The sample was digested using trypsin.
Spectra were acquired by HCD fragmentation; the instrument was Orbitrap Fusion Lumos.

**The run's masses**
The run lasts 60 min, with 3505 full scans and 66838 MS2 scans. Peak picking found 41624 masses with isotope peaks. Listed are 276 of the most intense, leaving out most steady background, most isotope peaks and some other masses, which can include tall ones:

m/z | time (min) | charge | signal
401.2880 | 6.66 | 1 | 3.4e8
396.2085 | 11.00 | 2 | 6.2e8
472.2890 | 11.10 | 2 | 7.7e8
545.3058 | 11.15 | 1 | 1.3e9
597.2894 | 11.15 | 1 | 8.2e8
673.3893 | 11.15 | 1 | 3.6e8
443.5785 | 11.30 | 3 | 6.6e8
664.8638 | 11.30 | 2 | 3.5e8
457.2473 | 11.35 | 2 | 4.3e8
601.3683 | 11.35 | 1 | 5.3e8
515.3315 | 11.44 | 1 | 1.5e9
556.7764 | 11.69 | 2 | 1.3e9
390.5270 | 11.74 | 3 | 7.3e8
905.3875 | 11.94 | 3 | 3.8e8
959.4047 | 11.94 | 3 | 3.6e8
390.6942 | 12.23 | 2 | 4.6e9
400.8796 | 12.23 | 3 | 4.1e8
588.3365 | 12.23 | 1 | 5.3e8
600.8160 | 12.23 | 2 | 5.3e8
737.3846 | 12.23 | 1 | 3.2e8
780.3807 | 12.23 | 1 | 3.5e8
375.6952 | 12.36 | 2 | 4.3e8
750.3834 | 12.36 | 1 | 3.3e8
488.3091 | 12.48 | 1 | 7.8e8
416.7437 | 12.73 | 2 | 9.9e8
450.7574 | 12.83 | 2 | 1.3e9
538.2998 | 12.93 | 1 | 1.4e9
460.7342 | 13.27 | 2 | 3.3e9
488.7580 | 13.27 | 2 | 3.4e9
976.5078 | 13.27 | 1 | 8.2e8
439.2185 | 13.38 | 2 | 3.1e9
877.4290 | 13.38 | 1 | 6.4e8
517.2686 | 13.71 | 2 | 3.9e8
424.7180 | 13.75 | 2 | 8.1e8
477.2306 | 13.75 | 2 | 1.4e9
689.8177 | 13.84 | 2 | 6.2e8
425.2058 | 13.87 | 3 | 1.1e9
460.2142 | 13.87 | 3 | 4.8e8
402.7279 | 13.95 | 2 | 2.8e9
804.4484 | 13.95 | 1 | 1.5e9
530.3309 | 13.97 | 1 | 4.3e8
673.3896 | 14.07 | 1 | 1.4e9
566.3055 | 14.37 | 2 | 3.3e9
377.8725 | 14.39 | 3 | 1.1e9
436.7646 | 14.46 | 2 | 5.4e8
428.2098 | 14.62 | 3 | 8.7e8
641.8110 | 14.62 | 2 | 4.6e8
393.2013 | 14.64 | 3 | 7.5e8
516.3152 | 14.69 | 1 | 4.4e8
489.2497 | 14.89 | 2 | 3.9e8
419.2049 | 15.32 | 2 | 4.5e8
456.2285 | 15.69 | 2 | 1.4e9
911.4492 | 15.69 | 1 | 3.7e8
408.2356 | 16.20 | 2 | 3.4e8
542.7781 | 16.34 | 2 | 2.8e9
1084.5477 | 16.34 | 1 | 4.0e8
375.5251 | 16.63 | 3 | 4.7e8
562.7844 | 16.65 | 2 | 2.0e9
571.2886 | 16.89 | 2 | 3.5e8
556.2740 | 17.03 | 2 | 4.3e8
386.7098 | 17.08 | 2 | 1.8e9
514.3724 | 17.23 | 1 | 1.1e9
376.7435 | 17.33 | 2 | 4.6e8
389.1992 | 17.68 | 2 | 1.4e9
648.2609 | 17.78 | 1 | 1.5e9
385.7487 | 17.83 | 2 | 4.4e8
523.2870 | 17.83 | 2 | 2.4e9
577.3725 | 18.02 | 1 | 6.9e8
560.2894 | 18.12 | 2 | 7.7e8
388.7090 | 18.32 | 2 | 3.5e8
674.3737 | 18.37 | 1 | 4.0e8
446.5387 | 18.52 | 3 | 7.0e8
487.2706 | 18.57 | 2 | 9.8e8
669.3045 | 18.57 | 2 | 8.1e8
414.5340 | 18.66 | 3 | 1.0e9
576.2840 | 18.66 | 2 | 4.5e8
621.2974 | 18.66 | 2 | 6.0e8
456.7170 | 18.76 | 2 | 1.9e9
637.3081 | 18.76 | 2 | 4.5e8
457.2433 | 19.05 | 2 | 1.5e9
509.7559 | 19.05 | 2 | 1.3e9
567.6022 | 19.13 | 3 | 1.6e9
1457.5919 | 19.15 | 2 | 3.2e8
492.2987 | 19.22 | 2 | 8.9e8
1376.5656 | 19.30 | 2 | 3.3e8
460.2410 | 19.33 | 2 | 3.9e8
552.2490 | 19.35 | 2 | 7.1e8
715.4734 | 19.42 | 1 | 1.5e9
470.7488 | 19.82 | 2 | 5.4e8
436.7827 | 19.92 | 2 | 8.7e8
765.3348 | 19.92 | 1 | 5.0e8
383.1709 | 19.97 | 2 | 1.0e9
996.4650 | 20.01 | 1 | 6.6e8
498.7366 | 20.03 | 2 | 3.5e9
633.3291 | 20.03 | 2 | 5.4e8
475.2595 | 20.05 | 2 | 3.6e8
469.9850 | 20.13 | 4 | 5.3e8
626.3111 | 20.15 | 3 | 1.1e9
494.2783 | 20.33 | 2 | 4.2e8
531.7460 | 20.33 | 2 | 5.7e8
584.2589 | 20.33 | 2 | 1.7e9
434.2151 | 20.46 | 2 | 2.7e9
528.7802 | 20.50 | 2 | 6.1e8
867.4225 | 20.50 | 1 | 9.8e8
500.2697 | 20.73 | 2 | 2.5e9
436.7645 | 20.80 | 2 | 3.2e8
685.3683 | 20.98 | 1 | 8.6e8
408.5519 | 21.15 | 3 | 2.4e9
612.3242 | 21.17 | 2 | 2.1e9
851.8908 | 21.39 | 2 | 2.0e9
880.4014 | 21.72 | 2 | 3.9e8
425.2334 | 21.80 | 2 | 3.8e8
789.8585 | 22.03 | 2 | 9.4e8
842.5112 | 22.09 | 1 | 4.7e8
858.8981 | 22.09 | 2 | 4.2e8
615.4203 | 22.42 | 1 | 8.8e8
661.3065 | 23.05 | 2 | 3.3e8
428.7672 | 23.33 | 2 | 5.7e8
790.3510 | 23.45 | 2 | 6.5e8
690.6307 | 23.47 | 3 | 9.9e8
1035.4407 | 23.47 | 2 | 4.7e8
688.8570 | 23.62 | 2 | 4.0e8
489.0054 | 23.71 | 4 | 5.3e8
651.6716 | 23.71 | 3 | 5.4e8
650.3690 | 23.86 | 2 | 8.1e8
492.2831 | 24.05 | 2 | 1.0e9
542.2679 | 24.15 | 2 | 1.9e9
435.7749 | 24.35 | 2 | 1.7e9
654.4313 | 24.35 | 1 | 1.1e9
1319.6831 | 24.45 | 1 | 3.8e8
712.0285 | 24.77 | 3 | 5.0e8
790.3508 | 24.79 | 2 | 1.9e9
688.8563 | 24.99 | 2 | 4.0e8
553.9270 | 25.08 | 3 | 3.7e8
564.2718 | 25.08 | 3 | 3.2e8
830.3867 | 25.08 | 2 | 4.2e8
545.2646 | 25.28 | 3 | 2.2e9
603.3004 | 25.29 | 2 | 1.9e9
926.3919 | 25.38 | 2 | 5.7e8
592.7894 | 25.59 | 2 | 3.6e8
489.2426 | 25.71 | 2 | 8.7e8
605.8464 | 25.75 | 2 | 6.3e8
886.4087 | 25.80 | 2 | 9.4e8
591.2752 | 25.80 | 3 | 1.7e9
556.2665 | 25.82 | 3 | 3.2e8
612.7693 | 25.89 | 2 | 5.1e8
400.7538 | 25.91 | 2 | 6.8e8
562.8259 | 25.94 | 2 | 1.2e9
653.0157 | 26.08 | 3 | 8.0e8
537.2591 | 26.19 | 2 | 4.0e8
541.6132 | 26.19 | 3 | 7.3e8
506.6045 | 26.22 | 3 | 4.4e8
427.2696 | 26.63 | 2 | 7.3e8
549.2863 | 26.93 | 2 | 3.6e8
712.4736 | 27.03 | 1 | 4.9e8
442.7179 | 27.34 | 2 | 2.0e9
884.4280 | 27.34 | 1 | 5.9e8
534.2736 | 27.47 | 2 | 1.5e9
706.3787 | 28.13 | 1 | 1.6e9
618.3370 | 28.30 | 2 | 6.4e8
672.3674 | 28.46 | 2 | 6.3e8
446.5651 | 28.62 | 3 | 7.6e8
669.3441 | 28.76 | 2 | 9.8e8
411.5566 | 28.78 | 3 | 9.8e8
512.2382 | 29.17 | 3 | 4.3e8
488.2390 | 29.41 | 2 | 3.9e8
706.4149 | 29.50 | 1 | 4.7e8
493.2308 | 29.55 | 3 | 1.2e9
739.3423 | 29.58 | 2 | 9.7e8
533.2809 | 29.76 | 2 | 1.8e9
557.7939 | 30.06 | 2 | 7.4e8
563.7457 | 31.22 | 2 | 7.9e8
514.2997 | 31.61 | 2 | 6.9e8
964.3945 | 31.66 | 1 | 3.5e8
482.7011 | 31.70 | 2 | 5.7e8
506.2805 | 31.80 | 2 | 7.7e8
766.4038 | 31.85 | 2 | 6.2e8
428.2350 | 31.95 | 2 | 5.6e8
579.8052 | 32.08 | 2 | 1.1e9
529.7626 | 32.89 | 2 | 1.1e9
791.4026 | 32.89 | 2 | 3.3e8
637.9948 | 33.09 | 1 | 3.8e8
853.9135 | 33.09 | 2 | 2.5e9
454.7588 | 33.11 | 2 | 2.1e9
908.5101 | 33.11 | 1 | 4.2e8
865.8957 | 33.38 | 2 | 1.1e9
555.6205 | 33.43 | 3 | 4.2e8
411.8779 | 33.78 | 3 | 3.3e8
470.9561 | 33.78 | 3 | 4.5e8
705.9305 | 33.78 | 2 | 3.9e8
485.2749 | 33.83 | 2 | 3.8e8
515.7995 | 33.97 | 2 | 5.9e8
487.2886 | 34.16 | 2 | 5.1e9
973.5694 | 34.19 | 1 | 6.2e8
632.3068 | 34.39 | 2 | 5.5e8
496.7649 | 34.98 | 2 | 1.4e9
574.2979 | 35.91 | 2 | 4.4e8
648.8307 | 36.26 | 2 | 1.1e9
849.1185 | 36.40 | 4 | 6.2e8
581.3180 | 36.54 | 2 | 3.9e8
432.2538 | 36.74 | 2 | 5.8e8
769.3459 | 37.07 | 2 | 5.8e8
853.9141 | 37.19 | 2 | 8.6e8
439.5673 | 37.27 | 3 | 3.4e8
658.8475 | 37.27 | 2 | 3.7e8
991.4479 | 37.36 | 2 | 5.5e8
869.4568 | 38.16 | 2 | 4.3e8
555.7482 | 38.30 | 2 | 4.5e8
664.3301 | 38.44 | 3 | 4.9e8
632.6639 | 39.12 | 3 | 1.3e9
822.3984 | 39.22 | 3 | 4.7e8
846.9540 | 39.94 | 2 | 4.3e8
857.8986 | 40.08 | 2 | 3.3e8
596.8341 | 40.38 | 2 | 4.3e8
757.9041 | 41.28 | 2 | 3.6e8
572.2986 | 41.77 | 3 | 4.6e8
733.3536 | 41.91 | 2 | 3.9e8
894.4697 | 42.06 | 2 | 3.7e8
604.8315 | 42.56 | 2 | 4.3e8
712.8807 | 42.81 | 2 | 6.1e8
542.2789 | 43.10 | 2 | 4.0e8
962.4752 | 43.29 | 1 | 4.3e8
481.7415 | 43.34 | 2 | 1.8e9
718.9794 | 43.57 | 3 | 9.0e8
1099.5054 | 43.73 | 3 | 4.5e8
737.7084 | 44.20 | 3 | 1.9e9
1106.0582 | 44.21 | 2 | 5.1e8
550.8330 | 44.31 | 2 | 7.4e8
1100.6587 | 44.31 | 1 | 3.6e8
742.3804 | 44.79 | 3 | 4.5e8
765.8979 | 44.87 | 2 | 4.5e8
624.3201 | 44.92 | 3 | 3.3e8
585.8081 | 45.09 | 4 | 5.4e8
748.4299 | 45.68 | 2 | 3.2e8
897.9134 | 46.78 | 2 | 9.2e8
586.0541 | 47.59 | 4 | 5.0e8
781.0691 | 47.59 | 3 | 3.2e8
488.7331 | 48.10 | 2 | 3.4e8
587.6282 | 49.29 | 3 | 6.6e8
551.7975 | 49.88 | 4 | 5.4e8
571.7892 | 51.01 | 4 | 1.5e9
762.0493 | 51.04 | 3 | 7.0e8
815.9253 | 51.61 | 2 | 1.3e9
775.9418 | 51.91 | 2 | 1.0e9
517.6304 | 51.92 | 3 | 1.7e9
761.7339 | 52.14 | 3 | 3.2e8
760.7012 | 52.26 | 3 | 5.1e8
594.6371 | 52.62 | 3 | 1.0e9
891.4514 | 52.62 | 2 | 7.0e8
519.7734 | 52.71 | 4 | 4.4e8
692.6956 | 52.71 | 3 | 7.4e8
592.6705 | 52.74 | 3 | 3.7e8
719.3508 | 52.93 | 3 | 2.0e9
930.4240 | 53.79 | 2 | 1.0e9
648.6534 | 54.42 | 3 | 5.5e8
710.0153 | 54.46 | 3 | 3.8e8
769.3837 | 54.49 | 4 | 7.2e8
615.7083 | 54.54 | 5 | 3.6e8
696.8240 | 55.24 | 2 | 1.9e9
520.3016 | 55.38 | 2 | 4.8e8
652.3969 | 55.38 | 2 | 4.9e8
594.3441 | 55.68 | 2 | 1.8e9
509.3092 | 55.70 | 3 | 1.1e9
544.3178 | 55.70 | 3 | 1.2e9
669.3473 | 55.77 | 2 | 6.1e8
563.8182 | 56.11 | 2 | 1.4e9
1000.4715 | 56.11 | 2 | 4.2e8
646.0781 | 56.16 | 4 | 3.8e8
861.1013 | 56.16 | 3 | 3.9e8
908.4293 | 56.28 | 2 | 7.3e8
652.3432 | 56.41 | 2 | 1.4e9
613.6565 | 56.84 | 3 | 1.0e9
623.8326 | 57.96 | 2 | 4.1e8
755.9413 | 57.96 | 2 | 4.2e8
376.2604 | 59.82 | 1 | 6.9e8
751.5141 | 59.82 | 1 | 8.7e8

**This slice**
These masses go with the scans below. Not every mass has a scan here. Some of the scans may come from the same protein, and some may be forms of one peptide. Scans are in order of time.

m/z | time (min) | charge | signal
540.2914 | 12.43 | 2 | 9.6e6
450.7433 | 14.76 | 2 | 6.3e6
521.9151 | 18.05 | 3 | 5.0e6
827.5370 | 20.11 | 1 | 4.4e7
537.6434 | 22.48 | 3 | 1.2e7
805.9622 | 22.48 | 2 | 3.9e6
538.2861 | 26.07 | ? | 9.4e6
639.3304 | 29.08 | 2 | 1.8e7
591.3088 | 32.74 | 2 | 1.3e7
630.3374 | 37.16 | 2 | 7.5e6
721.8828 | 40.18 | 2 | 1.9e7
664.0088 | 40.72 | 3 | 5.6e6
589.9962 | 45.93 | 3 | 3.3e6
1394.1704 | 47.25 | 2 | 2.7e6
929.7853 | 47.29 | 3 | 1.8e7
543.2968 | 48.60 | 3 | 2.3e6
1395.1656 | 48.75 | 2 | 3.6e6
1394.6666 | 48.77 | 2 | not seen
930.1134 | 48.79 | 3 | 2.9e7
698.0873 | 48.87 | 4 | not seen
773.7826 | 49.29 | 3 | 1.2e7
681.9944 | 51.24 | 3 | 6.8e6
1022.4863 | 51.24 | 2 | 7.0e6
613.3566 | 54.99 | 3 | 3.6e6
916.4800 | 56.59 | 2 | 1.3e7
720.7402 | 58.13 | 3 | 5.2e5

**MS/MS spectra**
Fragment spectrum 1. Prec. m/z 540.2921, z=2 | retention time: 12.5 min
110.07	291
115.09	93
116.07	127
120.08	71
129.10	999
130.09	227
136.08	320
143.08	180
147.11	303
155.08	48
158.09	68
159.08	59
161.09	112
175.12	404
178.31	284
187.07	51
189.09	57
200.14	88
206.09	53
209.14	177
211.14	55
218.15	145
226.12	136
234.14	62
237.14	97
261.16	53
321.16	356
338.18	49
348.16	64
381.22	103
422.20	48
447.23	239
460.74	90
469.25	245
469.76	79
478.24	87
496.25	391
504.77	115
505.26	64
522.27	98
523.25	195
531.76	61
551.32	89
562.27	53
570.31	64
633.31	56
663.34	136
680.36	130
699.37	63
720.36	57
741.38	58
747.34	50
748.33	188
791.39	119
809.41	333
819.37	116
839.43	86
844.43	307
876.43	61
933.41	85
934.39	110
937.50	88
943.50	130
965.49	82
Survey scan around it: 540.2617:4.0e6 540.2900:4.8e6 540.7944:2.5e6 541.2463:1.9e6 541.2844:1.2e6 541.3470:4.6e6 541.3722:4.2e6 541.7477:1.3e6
Top candidate: AAKEEGLYAK - confident, 99%
Annotated peaks: 115.09 -> a(2) | 129.10 -> y(1)-H2O | 130.09 -> y(1)-NH3 | 136.08 -> imm Y | 143.08 -> b(2) | 147.11 -> y(1) | 200.14 -> y(2)-H2O | 218.15 -> y(2) | 381.22 -> y(3) | 460.74 -> y(8)-NH3^2 | 469.25 -> y(8)^2 | 496.25 -> y(9)-NH3^2 | 504.77 -> y(9)^2 | 551.32 -> y(5) | 663.34 -> y(6)-NH3 | 680.36 -> y(6) | 699.37 -> b(7) | 791.39 -> y(7)-H2O | 809.41 -> y(7) | 844.43 -> b(8)-H2O | 937.50 -> y(8)

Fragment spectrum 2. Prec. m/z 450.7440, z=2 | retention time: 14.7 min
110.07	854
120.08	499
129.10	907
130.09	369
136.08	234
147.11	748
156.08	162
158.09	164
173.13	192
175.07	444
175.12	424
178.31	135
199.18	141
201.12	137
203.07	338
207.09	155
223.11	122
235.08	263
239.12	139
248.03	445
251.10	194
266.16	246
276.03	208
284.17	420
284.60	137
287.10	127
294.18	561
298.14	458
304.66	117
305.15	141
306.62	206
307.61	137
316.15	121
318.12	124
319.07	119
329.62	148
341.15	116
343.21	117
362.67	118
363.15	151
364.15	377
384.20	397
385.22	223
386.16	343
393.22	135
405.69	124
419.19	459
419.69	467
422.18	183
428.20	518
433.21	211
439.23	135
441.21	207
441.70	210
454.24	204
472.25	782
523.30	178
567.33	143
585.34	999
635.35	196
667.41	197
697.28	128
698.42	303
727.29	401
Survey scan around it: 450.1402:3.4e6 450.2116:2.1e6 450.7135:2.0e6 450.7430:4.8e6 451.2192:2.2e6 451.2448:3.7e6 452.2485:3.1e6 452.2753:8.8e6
Top candidate: DSLLSTHK - confident, 99%
Annotated peaks: 110.07 -> imm H | 129.10 -> y(1)-H2O | 130.09 -> y(1)-NH3 | 147.11 -> y(1) | 175.07 -> a(2) | 203.07 -> b(2) | 266.16 -> y(2)-H2O | 284.17 -> y(2) | 298.14 -> b(3)-H2O | 316.15 -> b(3) | 385.22 -> y(3) | 439.23 -> internal LSTH | 454.24 -> y(4)-H2O | 472.25 -> y(4) | 567.33 -> y(5)-H2O | 585.34 -> y(5) | 698.42 -> y(6)

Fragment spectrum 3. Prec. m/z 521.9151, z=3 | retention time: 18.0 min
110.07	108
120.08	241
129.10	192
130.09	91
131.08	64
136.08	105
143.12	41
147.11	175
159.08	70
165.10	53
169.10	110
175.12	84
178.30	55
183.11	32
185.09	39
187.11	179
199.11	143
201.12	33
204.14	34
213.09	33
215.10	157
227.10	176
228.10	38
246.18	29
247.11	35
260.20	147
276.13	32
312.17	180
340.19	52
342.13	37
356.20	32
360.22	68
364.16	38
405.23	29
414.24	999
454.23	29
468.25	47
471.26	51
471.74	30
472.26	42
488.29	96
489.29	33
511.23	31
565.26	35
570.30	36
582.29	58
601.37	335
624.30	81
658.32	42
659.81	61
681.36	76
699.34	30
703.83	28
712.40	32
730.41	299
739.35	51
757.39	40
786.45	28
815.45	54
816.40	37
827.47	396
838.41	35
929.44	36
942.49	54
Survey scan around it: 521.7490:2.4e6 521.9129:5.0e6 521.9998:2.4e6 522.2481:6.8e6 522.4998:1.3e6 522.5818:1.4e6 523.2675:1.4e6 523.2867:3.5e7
Top candidate: TGSAGGTGHVVEFC(cam)GK - confident, 99%
Annotated peaks: 110.07 -> imm H | 120.08 -> imm F | 129.10 -> y(1)-H2O | 130.09 -> y(1)-NH3 | 131.08 -> a(2) | 147.11 -> y(1) | 159.08 -> b(2) | 187.11 -> y(2)-NH3 | 204.14 -> y(2) | 364.16 -> y(3) | 511.23 -> y(4) | 624.30 -> y(12)^2 | 659.81 -> y(13)^2 | 739.35 -> y(6) | 838.41 -> y(7)

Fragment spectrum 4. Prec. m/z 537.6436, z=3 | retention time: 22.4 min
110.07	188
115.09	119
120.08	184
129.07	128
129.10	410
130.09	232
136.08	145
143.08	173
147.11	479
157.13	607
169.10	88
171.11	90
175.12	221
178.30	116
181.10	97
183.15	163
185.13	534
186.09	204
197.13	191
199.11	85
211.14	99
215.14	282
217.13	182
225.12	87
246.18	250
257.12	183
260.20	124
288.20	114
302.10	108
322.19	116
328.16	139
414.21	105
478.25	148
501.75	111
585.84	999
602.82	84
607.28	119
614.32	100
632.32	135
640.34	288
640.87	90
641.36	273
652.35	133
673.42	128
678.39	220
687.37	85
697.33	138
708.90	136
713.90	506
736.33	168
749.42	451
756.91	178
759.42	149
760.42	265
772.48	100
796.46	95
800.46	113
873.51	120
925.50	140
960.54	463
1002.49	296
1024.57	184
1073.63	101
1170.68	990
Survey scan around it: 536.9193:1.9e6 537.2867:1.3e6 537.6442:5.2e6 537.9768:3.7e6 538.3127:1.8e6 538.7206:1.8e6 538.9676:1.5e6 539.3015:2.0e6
Top candidate: not identified

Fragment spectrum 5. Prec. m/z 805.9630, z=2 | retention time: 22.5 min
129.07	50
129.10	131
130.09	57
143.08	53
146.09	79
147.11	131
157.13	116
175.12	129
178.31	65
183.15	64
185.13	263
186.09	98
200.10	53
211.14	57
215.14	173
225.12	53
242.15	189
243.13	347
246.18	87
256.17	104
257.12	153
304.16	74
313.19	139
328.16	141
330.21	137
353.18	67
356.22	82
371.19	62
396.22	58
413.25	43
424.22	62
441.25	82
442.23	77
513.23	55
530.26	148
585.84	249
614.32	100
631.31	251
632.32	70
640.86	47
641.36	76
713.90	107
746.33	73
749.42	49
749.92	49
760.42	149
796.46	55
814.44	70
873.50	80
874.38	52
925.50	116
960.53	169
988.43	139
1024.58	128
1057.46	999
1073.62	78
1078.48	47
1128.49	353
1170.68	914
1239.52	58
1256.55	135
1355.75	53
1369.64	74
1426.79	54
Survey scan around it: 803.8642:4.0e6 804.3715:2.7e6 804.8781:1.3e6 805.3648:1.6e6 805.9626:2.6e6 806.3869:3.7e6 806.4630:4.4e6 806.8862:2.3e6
Top candidate: unidentified

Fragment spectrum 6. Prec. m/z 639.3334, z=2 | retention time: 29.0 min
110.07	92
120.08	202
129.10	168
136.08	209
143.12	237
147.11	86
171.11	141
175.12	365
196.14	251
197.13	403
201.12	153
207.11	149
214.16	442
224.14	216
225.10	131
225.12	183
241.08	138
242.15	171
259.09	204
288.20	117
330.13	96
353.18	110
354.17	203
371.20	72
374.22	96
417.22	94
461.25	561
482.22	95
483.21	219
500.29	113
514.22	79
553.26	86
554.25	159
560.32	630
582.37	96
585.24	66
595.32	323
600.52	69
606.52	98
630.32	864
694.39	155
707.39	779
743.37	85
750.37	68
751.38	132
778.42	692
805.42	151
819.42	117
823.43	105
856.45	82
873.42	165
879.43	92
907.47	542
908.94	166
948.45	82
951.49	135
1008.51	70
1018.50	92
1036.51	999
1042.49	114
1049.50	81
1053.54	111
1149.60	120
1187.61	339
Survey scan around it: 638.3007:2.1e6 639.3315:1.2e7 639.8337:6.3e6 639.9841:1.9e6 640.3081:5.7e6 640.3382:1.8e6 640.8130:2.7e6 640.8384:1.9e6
Top candidate: QLEEAFVSAQR - fairly confident, 90%
Annotated peaks: 120.08 -> imm F | 175.12 -> y(1) | 214.16 -> a(2) | 224.14 -> b(2)-H2O | 225.12 -> b(2)-NH3 | 241.08 -> internal EE-H2O | 242.15 -> b(2) | 259.09 -> internal EE | 330.13 -> internal EEA | 353.18 -> b(3)-H2O | 354.17 -> b(3)-NH3 | 371.20 -> b(3) | 374.22 -> y(3) | 461.25 -> y(4) | 482.22 -> b(4)-H2O | 483.21 -> b(4)-NH3 | 553.26 -> b(5)-H2O | 554.25 -> b(5)-NH3 | 560.32 -> y(5) | 630.32 -> parent-H2O^2 | 707.39 -> y(6) | 778.42 -> y(7) | 907.47 -> y(8) | 1018.50 -> y(9)-H2O | 1036.51 -> y(9) | 1149.60 -> y(10)

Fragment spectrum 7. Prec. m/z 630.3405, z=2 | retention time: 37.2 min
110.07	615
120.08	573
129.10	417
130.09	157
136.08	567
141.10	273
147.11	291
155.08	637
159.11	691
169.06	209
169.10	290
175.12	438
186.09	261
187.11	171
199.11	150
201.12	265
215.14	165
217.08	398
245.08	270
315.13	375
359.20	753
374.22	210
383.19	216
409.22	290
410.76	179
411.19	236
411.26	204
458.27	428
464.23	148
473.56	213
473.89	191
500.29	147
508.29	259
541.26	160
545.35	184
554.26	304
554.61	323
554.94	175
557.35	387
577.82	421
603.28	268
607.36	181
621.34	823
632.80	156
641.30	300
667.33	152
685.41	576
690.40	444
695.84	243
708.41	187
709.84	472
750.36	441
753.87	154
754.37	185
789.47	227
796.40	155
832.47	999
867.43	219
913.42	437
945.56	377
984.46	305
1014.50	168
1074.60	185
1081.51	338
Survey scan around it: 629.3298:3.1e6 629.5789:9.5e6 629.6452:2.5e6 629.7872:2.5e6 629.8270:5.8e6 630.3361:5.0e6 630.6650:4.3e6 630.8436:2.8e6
Top candidate: QGEIFQVVPSR - confident, 99%
Annotated peaks: 120.08 -> imm F | 169.06 -> b(2)-NH3 | 175.12 -> y(1) | 186.09 -> b(2) | 315.13 -> b(3) | 359.20 -> y(3) | 411.19 -> b(4)-NH3 | 458.27 -> y(4) | 557.35 -> y(5) | 621.34 -> parent-H2O^2 | 685.41 -> y(6) | 832.47 -> y(7) | 945.56 -> y(8) | 1074.60 -> y(9)

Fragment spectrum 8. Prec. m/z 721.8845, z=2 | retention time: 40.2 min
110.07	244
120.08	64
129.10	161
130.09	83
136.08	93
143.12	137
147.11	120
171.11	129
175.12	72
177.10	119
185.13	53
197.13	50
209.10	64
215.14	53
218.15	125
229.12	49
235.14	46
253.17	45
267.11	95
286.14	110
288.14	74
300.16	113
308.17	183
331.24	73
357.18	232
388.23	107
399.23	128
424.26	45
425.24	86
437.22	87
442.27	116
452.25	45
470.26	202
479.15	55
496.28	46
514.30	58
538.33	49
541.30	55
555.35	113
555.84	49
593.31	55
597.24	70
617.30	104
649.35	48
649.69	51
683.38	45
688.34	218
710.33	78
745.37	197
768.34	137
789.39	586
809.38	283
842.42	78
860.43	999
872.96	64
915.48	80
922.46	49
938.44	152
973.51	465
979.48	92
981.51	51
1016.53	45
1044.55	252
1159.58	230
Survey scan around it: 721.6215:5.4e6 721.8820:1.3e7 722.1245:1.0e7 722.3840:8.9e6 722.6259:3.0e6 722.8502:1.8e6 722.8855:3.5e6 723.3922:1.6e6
Top candidate: LGLDALATANDVNR - confident, 99%
Annotated peaks: 143.12 -> a(2) | 171.11 -> b(2) | 175.12 -> y(1) | 185.13 -> internal AL | 229.12 -> internal LD | 286.14 -> internal GLD | 300.16 -> internal LDA | 357.18 -> internal GLDA | 388.23 -> y(3) | 399.23 -> b(4) | 442.27 -> a(5) | 452.25 -> b(5)-H2O | 470.26 -> b(5) | 617.30 -> y(5) | 688.34 -> y(6) | 789.39 -> y(7) | 842.42 -> y(8)-H2O | 860.43 -> y(8) | 973.51 -> y(9) | 1044.55 -> y(10) | 1159.58 -> y(11)

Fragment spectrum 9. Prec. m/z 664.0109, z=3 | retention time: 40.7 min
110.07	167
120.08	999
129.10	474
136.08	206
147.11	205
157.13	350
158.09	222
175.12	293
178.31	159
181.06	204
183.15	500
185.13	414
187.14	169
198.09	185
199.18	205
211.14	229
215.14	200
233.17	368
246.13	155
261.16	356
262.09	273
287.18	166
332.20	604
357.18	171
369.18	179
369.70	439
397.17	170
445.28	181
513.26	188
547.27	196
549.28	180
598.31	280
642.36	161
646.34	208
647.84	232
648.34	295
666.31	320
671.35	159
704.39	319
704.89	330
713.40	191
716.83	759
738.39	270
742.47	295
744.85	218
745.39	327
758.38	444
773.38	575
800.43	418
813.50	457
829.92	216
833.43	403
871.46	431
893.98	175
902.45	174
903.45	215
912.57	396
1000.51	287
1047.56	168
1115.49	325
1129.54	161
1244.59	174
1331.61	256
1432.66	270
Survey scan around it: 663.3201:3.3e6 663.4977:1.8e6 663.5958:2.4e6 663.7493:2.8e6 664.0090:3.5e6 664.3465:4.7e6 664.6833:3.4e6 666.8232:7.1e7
Top candidate: LAFLITSDEEASATHGTVK - confident, 99%
Annotated peaks: 110.07 -> imm H | 120.08 -> imm F | 129.10 -> y(1)-H2O | 147.11 -> y(1) | 157.13 -> a(2) | 185.13 -> b(2) | 332.20 -> b(3) | 445.28 -> b(4) | 642.36 -> y(6) | 666.31 -> y(13)^2 | 713.40 -> y(7) | 716.83 -> y(14)^2 | 773.38 -> y(15)^2 | 800.43 -> y(8) | 829.92 -> y(16)^2 | 871.46 -> y(9) | 903.45 -> y(17)^2 | 1000.51 -> y(10) | 1129.54 -> y(11) | 1244.59 -> y(12) | 1331.61 -> y(13) | 1432.66 -> y(14)

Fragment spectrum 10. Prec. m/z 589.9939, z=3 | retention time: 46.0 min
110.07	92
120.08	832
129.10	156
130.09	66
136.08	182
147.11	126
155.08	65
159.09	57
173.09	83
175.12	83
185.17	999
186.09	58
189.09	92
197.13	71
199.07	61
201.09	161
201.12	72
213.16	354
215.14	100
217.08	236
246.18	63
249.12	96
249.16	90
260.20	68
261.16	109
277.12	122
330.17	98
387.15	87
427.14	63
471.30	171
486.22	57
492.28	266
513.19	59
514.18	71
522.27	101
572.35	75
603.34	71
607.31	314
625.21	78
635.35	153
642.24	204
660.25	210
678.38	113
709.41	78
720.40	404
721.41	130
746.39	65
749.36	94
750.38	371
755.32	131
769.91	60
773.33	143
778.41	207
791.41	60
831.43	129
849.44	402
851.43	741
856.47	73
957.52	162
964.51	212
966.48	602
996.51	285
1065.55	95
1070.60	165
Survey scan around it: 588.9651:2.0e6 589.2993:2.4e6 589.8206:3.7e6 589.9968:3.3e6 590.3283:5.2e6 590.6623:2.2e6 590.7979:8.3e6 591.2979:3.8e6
Top candidate: LVAEADVLTFHTPLNK - confident, 99%
Annotated peaks: 110.07 -> imm H | 120.08 -> imm F | 129.10 -> y(1)-H2O | 130.09 -> y(1)-NH3 | 147.11 -> y(1) | 185.17 -> a(2) | 213.16 -> b(2) | 261.16 -> y(2) | 471.30 -> y(4) | 678.38 -> y(12)^2 | 709.41 -> y(6) | 769.91 -> y(14)-NH3^2 | 778.41 -> y(14)^2 | 856.47 -> y(7) | 957.52 -> y(8) | 1070.60 -> y(9)
Likely co-fragmented peptide: TDITDLEAFR, 2+, precursor 590.80. Ions: 175.12 -> y(1) | 217.08 -> b(2) | 330.17 -> b(3) | 522.27 -> y(4) | 635.35 -> y(5) | 750.38 -> y(6) | 851.43 -> y(7) | 964.51 -> y(8)

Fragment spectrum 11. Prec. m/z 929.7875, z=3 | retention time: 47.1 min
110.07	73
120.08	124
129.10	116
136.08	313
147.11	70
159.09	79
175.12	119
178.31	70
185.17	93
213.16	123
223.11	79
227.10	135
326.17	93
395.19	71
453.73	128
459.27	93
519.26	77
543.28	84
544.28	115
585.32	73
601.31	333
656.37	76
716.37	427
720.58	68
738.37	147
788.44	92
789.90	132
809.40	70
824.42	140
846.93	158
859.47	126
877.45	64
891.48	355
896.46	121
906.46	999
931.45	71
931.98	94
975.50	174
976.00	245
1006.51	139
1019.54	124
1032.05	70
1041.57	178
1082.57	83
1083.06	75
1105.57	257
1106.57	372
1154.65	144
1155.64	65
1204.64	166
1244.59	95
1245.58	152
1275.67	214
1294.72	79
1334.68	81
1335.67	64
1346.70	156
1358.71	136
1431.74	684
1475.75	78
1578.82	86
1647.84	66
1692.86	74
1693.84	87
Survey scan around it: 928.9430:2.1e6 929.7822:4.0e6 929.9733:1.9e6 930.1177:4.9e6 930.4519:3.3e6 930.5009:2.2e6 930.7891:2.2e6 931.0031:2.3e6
Top candidate: YSDNGSTLSAVNFPEVSLPAHGPNASR - confident, 99%
Annotated peaks: 110.07 -> imm H | 120.08 -> imm F | 136.08 -> imm Y | 175.12 -> y(1) | 223.11 -> a(2) | 227.10 -> internal PE | 326.17 -> internal PEV | 453.73 -> y(9)^2 | 544.28 -> y(5) | 601.31 -> y(6) | 716.37 -> y(14)^2 | 738.37 -> y(7) | 789.90 -> y(15)^2 | 809.40 -> y(8) | 846.93 -> y(16)^2 | 896.46 -> y(17)^2 | 906.46 -> y(9) | 931.98 -> y(18)^2 | 975.50 -> y(19)^2 | 976.00 -> y(19)^2 isotope | 1019.54 -> y(10) | 1032.05 -> y(20)^2 | 1082.57 -> y(21)^2 | 1106.57 -> y(11) | 1334.68 -> y(13) | 1431.74 -> y(14) | 1578.82 -> y(15) | 1692.86 -> y(16)

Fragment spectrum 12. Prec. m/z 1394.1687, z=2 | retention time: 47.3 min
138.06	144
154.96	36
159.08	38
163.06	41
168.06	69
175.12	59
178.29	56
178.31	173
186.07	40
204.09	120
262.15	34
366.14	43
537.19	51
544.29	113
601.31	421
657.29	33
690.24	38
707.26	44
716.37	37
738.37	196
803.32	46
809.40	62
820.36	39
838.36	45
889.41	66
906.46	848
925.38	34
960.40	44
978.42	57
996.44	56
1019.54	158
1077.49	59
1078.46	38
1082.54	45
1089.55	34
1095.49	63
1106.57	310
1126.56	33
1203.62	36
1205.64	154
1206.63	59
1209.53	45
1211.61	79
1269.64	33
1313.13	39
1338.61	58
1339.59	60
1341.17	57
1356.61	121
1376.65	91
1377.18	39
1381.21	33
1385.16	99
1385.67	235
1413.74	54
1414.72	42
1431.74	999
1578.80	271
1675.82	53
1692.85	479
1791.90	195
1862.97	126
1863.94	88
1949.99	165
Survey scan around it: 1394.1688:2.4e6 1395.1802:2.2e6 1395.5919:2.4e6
Same neutral mass as scan 11, in a different charge state and at about the same time. The peaks in common include that scan's y(8), y(9), y(10), y(11), y(14), y(14)^2, y(15) and y(16).
Top candidate: YSDNGSTLSAVNFPEVSLPAHGPNASR - confident, 99%
Annotated peaks: 159.08 -> internal SA | 175.12 -> y(1) | 262.15 -> y(2) | 537.19 -> b(5) | 544.29 -> y(5) | 601.31 -> y(6) | 707.26 -> b(7)-H2O | 716.37 -> y(14)^2 | 738.37 -> y(7) | 809.40 -> y(8) | 820.36 -> b(8)-H2O | 838.36 -> b(8) | 906.46 -> y(9) | 978.42 -> b(10)-H2O | 996.44 -> b(10) | 1019.54 -> y(10) | 1077.49 -> b(11)-H2O | 1078.46 -> b(11)-NH3 | 1089.55 -> y(11)-NH3 | 1095.49 -> b(11) | 1106.57 -> y(11) | 1205.64 -> y(12) | 1209.53 -> b(12) | 1211.61 -> y(24)^2 | 1338.61 -> b(13)-H2O | 1339.59 -> b(13)-NH3 | 1356.61 -> b(13) | 1385.16 -> parent-H2O^2 | 1385.67 -> parent-NH3^2 | 1413.74 -> y(14)-H2O | 1414.72 -> y(14)-NH3 | 1431.74 -> y(14) | 1578.80 -> y(15) | 1675.82 -> y(16)-NH3 | 1692.85 -> y(16) | 1791.90 -> y(17) | 1862.97 -> y(18) | 1949.99 -> y(19)

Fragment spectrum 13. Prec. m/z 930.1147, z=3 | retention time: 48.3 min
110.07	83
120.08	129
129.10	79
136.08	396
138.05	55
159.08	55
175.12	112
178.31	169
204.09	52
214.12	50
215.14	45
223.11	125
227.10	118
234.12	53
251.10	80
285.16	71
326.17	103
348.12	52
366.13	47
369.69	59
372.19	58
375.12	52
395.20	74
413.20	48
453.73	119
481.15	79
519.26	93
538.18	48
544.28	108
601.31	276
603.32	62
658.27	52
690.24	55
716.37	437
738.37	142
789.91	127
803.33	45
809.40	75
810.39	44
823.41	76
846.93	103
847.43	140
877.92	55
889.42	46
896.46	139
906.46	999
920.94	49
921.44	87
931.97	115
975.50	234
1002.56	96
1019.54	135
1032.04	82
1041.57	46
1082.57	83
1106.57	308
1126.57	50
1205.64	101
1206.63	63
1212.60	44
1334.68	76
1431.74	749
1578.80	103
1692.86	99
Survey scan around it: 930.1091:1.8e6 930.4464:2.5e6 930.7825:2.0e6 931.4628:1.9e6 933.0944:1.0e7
Against scan 11, the neutral mass is about 0.98 Da heavier. Shared peaks include scan 11's y(15)^2, y(16), y(16)^2, y(17)^2, y(18)^2, y(19)^2, y(20)^2 and y(21)^2.
Top candidate: YSDN(deam)GSTLSAVNFPEVSLPAHGPNASR - confident, 98%
Annotated peaks: 110.07 -> imm H | 120.08 -> imm F | 136.08 -> imm Y | 159.08 -> internal SA | 175.12 -> y(1) | 214.12 -> internal VN | 215.14 -> internal TL | 223.11 -> a(2) | 227.10 -> internal PE | 251.10 -> b(2) | 285.16 -> internal AVN | 326.17 -> internal PEV | 348.12 -> b(3)-H2O | 366.13 -> b(3) | 369.69 -> y(7)^2 | 372.19 -> internal SAVN | 375.12 -> internal SDN(deam)G | 413.20 -> internal PEVS | 453.73 -> y(9)^2 | 481.15 -> b(4) | 538.18 -> b(5) | 544.28 -> y(5) | 601.31 -> y(6) | 603.32 -> y(12)^2 | 716.37 -> y(14)^2 | 738.37 -> y(7) | 789.91 -> y(15)^2 | 809.40 -> y(8) | 846.93 -> y(16)^2 | 847.43 -> y(16)^2 isotope | 889.42 -> y(9)-NH3 | 896.46 -> y(17)^2 | 906.46 -> y(9) | 931.97 -> y(18)^2 | 975.50 -> y(19)^2 | 1019.54 -> y(10) | 1032.04 -> y(20)^2 | 1082.57 -> y(21)^2 | 1106.57 -> y(11) | 1205.64 -> y(12) | 1334.68 -> y(13) | 1431.74 -> y(14) | 1578.80 -> y(15) | 1692.86 -> y(16)

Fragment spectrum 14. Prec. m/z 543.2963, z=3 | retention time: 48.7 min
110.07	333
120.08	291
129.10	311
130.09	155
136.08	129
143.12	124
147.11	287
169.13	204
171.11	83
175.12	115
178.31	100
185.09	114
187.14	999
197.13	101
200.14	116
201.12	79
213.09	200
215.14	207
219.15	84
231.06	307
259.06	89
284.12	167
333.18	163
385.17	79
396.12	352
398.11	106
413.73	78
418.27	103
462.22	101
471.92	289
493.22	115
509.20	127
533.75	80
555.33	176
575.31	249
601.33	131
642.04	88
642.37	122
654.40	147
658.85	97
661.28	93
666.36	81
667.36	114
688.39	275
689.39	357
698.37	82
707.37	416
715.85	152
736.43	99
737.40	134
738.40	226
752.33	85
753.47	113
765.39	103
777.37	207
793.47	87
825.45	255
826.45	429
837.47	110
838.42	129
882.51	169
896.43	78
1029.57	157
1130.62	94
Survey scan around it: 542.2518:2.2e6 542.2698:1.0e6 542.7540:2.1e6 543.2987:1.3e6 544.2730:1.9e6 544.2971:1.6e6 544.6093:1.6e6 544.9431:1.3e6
Top candidate: TLPDATFEVVHSLAK - confident, 99%
Annotated peaks: 110.07 -> imm H | 120.08 -> imm F | 129.10 -> y(1)-H2O | 130.09 -> y(1)-NH3 | 147.11 -> y(1) | 187.14 -> a(2) | 197.13 -> b(2)-H2O | 200.14 -> y(2)-H2O | 201.12 -> y(2)-NH3 | 215.14 -> b(2) | 284.12 -> internal PDA | 385.17 -> internal PDAT | 418.27 -> y(4) | 471.92 -> y(13)^3 | 555.33 -> y(5) | 601.33 -> y(11)^2 | 654.40 -> y(6) | 658.85 -> y(12)^2 | 661.28 -> internal PDATFE | 698.37 -> y(13)-H2O^2 | 707.37 -> y(13)^2 | 753.47 -> y(7) | 882.51 -> y(8) | 1029.57 -> y(9) | 1130.62 -> y(10)

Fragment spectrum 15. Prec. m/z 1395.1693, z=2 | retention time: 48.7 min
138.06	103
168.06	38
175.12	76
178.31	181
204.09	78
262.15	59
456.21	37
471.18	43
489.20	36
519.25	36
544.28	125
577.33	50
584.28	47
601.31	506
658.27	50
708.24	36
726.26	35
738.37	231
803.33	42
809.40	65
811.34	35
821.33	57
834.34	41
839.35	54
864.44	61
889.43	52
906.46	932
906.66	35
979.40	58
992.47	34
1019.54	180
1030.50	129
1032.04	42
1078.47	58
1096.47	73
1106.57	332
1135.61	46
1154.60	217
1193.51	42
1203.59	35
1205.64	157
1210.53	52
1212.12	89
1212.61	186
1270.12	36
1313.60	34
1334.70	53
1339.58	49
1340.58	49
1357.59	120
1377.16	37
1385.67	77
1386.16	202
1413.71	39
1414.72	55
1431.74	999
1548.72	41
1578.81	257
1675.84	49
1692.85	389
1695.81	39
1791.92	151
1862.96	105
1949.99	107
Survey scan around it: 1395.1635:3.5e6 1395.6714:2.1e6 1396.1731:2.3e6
Top candidate: YSDN(deam)GSTLSAVNFPEVSLPAHGPNASR picked at isotope +1 - fairly confident, 90%
Annotated peaks: 175.12 -> y(1) | 262.15 -> y(2) | 544.28 -> y(5) | 584.28 -> y(6)-NH3 | 601.31 -> y(6) | 708.24 -> b(7)-H2O | 726.26 -> b(7) | 738.37 -> y(7) | 809.40 -> y(8) | 811.34 -> a(8) | 821.33 -> b(8)-H2O | 839.35 -> b(8) | 889.43 -> y(9)-NH3 | 906.46 -> y(9) | 979.40 -> b(10)-H2O | 1019.54 -> y(10) | 1032.04 -> y(20)^2 | 1078.47 -> b(11)-H2O | 1106.57 -> y(11) | 1154.60 -> y(23)^2 | 1203.59 -> y(24)-NH3^2 | 1205.64 -> y(12) | 1210.53 -> b(12) | 1212.12 -> y(24)^2 | 1212.61 -> y(24)^2 isotope | 1334.70 -> y(13) | 1339.58 -> b(13)-H2O | 1340.58 -> b(13)-NH3 | 1357.59 -> b(13) | 1385.67 -> parent-H2O^2 | 1386.16 -> parent-NH3^2 | 1413.71 -> y(14)-H2O | 1414.72 -> y(14)-NH3 | 1431.74 -> y(14) | 1578.81 -> y(15) | 1675.84 -> y(16)-NH3 | 1692.85 -> y(16) | 1791.92 -> y(17) | 1862.96 -> y(18) | 1949.99 -> y(19)

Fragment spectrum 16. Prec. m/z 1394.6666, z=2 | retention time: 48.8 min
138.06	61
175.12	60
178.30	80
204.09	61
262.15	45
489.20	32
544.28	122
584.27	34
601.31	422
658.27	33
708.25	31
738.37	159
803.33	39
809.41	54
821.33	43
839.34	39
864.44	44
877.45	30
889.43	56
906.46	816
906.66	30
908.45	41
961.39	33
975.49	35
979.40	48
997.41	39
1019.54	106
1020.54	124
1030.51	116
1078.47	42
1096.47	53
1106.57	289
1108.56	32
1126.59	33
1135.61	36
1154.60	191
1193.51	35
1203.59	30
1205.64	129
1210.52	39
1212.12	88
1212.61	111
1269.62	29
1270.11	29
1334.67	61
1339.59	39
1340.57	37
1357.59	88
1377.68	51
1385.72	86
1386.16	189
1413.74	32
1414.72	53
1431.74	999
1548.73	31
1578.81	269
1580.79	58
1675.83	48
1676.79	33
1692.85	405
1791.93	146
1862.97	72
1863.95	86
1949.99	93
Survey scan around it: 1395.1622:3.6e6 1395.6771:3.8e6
The same neutral mass as scan 13, in a different charge state and at about the same time. Recurring here: that scan's y(10), y(11), y(12), y(13), y(14), y(15), y(16) and y(19)^2.
Top candidate: YSDN(deam)GSTLSAVNFPEVSLPAHGPNASR - fairly confident, 95%
Annotated peaks: 175.12 -> y(1) | 262.15 -> y(2) | 544.28 -> y(5) | 584.27 -> y(6)-NH3 | 601.31 -> y(6) | 708.25 -> b(7)-H2O | 738.37 -> y(7) | 809.41 -> y(8) | 821.33 -> b(8)-H2O | 839.34 -> b(8) | 889.43 -> y(9)-NH3 | 906.46 -> y(9) | 975.49 -> y(19)^2 | 979.40 -> b(10)-H2O | 997.41 -> b(10) | 1019.54 -> y(10) | 1020.54 -> y(10) isotope | 1078.47 -> b(11)-H2O | 1096.47 -> b(11) | 1106.57 -> y(11) | 1154.60 -> y(23)^2 | 1193.51 -> b(12)-NH3 | 1203.59 -> y(24)-NH3^2 | 1205.64 -> y(12) | 1210.52 -> b(12) | 1212.12 -> y(24)^2 | 1269.62 -> y(25)^2 | 1334.67 -> y(13) | 1339.59 -> b(13)-H2O | 1340.57 -> b(13)-NH3 | 1357.59 -> b(13) | 1386.16 -> parent-NH3^2 | 1413.74 -> y(14)-H2O | 1414.72 -> y(14)-NH3 | 1431.74 -> y(14) | 1578.81 -> y(15) | 1675.83 -> y(16)-NH3 | 1692.85 -> y(16) | 1791.93 -> y(17) | 1862.97 -> y(18) | 1949.99 -> y(19)

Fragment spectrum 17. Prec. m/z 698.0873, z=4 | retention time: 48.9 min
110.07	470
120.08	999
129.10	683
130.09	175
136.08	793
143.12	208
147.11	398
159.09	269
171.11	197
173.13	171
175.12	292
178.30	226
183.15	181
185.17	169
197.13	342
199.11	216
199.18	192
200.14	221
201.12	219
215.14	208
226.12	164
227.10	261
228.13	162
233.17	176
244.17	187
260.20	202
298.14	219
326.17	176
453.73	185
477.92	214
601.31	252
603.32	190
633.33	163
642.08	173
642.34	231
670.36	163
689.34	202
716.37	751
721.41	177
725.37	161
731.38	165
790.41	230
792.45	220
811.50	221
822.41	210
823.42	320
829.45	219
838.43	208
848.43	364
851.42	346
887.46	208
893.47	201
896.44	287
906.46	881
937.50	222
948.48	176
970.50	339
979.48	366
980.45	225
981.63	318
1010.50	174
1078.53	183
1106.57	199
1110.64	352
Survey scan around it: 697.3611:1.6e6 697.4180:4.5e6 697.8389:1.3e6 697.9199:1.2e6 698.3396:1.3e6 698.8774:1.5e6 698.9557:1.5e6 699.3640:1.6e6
Top candidate: YSDN(deam)GSTLSAVNFPEVSLPAHGPNASR picked at isotope +1 - tentative, 50% / YSDNGSTLSAVN(deam)FPEVSLPAHGPNASR picked at isotope +1 - doubtful, 10%
Annotated peaks (top candidate): 110.07 -> imm H | 120.08 -> imm F | 136.08 -> imm Y | 175.12 -> y(1) | 326.17 -> internal PEV | 453.73 -> y(9)^2 | 477.92 -> y(14)^3 | 601.31 -> y(6) | 603.32 -> y(12)^2 | 716.37 -> y(14)^2 | 887.46 -> y(17)-H2O^2 | 906.46 -> y(9) | 1106.57 -> y(11)

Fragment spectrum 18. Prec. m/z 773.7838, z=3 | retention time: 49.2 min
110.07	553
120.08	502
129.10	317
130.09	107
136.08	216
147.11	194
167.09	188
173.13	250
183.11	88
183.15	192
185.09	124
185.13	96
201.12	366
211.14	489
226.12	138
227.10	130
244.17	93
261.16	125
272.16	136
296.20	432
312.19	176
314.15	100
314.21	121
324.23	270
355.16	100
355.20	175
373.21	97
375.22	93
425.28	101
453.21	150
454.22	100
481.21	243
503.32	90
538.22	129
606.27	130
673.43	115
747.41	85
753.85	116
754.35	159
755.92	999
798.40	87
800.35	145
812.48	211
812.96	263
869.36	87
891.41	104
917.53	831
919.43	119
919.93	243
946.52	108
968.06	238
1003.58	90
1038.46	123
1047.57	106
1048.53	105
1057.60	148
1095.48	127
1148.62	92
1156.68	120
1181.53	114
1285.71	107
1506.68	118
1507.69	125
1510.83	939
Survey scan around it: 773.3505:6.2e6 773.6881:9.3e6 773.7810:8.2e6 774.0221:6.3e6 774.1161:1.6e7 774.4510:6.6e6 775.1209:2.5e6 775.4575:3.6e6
Top candidate: LSLATPLLPQEVQQQGLKVEK - confident, 99%
Annotated peaks: 129.10 -> y(1)-H2O | 130.09 -> y(1)-NH3 | 147.11 -> y(1) | 173.13 -> a(2) | 183.11 -> b(2)-H2O | 183.15 -> internal PL-CO | 185.13 -> internal LA | 201.12 -> b(2) | 211.14 -> internal PL | 226.12 -> internal PQ | 272.16 -> internal SLA | 296.20 -> b(3)-H2O | 312.19 -> internal TPL | 314.15 -> internal QQG | 314.21 -> b(3) | 324.23 -> internal PLL | 355.16 -> internal PQE | 373.21 -> internal SLAT | 375.22 -> y(3) | 425.28 -> internal TPLL | 503.32 -> y(4) | 673.43 -> y(6) | 747.41 -> y(13)-NH3^2 | 755.92 -> y(13)^2 | 917.53 -> y(16)^2 | 968.06 -> y(17)^2 | 1003.58 -> y(18)^2 | 1057.60 -> y(9) | 1156.68 -> y(10) | 1285.71 -> y(11) | 1510.83 -> y(13)

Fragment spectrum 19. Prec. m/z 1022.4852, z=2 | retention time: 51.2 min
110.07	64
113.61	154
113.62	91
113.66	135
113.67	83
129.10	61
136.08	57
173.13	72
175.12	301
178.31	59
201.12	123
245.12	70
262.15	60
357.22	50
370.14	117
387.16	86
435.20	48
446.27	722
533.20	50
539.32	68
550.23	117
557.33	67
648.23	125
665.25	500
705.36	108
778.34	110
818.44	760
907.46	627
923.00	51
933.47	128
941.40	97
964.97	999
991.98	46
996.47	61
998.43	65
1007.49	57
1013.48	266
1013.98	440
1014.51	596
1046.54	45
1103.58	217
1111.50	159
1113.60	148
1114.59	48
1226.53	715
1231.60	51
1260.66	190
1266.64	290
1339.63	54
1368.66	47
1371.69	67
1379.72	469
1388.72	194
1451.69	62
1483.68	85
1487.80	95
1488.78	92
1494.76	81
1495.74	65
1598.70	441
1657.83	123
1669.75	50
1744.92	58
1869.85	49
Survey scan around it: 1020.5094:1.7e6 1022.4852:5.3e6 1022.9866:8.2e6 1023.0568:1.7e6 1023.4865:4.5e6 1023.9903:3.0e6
Top candidate: DDRYDIYGLDIGSDAISR - confident, 99%
Annotated peaks: 136.08 -> imm Y | 173.13 -> internal IS-CO | 175.12 -> y(1) | 201.12 -> internal IS | 245.12 -> y(2)-NH3 | 262.15 -> y(2) | 370.14 -> b(3)-NH3 | 387.16 -> b(3) | 435.20 -> internal DRY | 446.27 -> y(4) | 533.20 -> b(4)-NH3 | 550.23 -> b(4) | 648.23 -> b(5)-NH3 | 665.25 -> b(5) | 705.36 -> y(7) | 778.34 -> b(6) | 818.44 -> y(8) | 907.46 -> y(16)^2 | 933.47 -> y(9) | 941.40 -> b(7) | 964.97 -> y(17)^2 | 998.43 -> b(8) | 1013.48 -> parent-H2O^2 | 1013.98 -> parent-NH3^2 | 1046.54 -> y(10) | 1103.58 -> y(11) | 1111.50 -> b(9) | 1226.53 -> b(10) | 1266.64 -> y(12) | 1339.63 -> b(11) | 1379.72 -> y(13) | 1483.68 -> b(13) | 1494.76 -> y(14) | 1598.70 -> b(14) | 1657.83 -> y(15) | 1669.75 -> b(15) | 1869.85 -> b(17)

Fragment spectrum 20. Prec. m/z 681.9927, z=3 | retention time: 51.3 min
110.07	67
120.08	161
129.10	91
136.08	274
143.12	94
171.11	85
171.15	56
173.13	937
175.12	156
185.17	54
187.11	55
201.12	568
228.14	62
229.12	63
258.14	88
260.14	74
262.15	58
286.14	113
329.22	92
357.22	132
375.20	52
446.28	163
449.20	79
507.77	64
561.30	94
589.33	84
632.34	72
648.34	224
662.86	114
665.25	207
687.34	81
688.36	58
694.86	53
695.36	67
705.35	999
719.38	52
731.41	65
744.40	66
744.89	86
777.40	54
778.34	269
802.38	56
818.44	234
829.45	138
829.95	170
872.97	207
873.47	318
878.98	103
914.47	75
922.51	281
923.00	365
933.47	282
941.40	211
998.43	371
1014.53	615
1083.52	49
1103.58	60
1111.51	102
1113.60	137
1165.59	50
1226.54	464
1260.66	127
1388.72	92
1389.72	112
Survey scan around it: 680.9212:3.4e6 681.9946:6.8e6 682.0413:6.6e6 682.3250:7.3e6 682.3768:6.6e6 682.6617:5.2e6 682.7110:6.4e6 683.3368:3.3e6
The same neutral mass as scan 19, at another charge and at about the same time. Recurring here: scan 19's b(10), y(1), y(2), y(4), y(7), y(8), y(9) and y(11).
Top candidate: DDRYDIYGLDIGSDAISR - confident, 99%
Annotated peaks: 136.08 -> imm Y | 175.12 -> y(1) | 258.14 -> internal IGS | 262.15 -> y(2) | 286.14 -> internal GLD | 446.28 -> y(4) | 449.20 -> internal DIYG | 561.30 -> y(5) | 648.34 -> y(6) | 665.25 -> b(5) | 687.34 -> y(7)-H2O | 705.35 -> y(7) | 778.34 -> b(6) | 818.44 -> y(8) | 933.47 -> y(9) | 941.40 -> b(7) | 998.43 -> b(8) | 1083.52 -> a(9) | 1103.58 -> y(11) | 1111.51 -> b(9) | 1226.54 -> b(10)

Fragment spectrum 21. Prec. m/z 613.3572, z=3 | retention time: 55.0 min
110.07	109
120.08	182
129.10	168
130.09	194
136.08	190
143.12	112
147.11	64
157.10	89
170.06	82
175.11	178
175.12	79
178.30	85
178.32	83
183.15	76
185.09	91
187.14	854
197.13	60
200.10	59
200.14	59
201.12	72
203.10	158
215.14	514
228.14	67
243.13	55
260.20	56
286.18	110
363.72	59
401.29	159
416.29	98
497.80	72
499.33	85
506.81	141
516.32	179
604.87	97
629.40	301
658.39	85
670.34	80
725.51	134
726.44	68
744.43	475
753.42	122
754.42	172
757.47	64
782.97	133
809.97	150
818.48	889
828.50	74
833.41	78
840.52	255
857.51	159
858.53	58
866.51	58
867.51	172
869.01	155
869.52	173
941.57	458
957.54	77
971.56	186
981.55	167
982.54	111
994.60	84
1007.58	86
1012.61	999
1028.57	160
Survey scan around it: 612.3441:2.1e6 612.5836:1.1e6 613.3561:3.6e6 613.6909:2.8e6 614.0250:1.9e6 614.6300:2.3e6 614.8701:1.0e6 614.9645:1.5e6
Top candidate: TTANRPILNLDLDLLR - confident, 99%
Annotated peaks: 175.11 -> a(2) | 175.12 -> y(1) | 185.09 -> b(2)-H2O | 203.10 -> b(2) | 401.29 -> y(3) | 516.32 -> y(4) | 629.40 -> y(5) | 744.43 -> y(6) | 754.42 -> b(7) | 782.97 -> y(13)^2 | 809.97 -> y(14)-NH3^2 | 818.48 -> y(14)^2 | 857.51 -> y(7) | 867.51 -> b(8) | 869.01 -> y(15)^2 | 971.56 -> y(8) | 981.55 -> b(9)

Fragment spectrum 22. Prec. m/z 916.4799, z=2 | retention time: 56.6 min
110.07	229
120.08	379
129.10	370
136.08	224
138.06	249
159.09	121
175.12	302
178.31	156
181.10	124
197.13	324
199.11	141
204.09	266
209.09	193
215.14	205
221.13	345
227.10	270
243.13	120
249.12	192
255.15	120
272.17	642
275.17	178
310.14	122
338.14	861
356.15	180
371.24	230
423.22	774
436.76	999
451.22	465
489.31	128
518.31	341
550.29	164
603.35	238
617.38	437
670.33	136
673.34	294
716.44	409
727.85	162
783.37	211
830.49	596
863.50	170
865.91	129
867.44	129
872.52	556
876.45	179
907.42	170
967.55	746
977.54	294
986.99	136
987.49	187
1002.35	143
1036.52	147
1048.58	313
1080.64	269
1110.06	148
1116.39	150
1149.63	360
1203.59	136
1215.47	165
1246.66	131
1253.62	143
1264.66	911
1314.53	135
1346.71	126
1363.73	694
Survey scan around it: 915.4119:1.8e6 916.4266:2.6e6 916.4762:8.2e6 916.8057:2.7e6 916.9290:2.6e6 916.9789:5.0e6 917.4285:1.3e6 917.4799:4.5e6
Top candidate: EPEIVDTANFLNTLGAK - confident, 99%
Annotated peaks: 120.08 -> imm F | 129.10 -> y(1)-H2O | 199.11 -> a(2) | 209.09 -> b(2)-H2O | 227.10 -> b(2) | 275.17 -> y(3) | 338.14 -> b(3)-H2O | 356.15 -> b(3) | 451.22 -> b(4)-H2O | 489.31 -> y(5) | 550.29 -> b(5)-H2O | 603.35 -> y(6) | 716.44 -> y(7) | 863.50 -> y(8) | 977.54 -> y(9) | 1048.58 -> y(10) | 1149.63 -> y(11) | 1246.66 -> y(12)-H2O | 1264.66 -> y(12) | 1346.71 -> y(13)-NH3 | 1363.73 -> y(13)

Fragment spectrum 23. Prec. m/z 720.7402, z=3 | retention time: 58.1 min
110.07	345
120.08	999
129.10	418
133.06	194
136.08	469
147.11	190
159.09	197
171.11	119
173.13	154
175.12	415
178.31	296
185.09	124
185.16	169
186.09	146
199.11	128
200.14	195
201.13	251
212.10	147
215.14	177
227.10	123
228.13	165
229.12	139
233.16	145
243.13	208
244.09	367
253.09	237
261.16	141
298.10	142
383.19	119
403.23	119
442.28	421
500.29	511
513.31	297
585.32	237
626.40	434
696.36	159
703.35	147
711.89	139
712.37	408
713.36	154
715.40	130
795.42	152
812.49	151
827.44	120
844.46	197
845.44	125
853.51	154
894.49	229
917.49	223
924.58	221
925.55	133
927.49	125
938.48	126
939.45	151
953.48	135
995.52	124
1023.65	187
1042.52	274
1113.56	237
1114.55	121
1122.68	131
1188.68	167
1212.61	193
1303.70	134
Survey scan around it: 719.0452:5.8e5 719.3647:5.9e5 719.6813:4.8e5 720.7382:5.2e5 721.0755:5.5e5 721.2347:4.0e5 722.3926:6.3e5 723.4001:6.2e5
Top candidate: DQPADLLADVVVANILAGPLR - fairly confident, 90%
Annotated peaks: 175.12 -> y(1) | 244.09 -> b(2) | 442.28 -> y(4) | 513.31 -> y(5) | 626.40 -> y(6) | 939.45 -> b(9) | 1023.65 -> y(10)

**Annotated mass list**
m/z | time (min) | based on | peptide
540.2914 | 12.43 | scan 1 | AAKEEGLYAK
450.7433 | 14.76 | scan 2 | DSLLSTHK
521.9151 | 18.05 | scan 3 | TGSAGGTGHVVEFC(cam)GK
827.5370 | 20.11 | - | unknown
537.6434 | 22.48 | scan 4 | unknown
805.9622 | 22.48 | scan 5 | unknown
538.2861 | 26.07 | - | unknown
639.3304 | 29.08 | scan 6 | QLEEAFVSAQR
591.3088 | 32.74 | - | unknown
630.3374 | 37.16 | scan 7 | QGEIFQVVPSR
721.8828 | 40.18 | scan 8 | LGLDALATANDVNR
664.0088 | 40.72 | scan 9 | LAFLITSDEEASATHGTVK
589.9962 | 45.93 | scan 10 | LVAEADVLTFHTPLNK
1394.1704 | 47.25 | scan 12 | YSDNGSTLSAVNFPEVSLPAHGPNASR
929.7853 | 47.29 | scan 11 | YSDNGSTLSAVNFPEVSLPAHGPNASR
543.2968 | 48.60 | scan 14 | TLPDATFEVVHSLAK
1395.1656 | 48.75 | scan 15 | YSDN(deam)GSTLSAVNFPEVSLPAHGPNASR picked at isotope +1
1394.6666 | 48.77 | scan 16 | YSDN(deam)GSTLSAVNFPEVSLPAHGPNASR
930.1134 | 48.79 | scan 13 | YSDN(deam)GSTLSAVNFPEVSLPAHGPNASR
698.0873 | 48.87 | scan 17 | YSDN(deam)GSTLSAVNFPEVSLPAHGPNASR picked at isotope +1 (uncertain)
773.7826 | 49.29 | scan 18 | LSLATPLLPQEVQQQGLKVEK
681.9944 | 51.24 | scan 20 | DDRYDIYGLDIGSDAISR
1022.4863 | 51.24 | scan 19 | DDRYDIYGLDIGSDAISR
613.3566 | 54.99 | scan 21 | TTANRPILNLDLDLLR
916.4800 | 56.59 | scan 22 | EPEIVDTANFLNTLGAK
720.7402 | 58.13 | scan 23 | DQPADLLADVVVANILAGPLR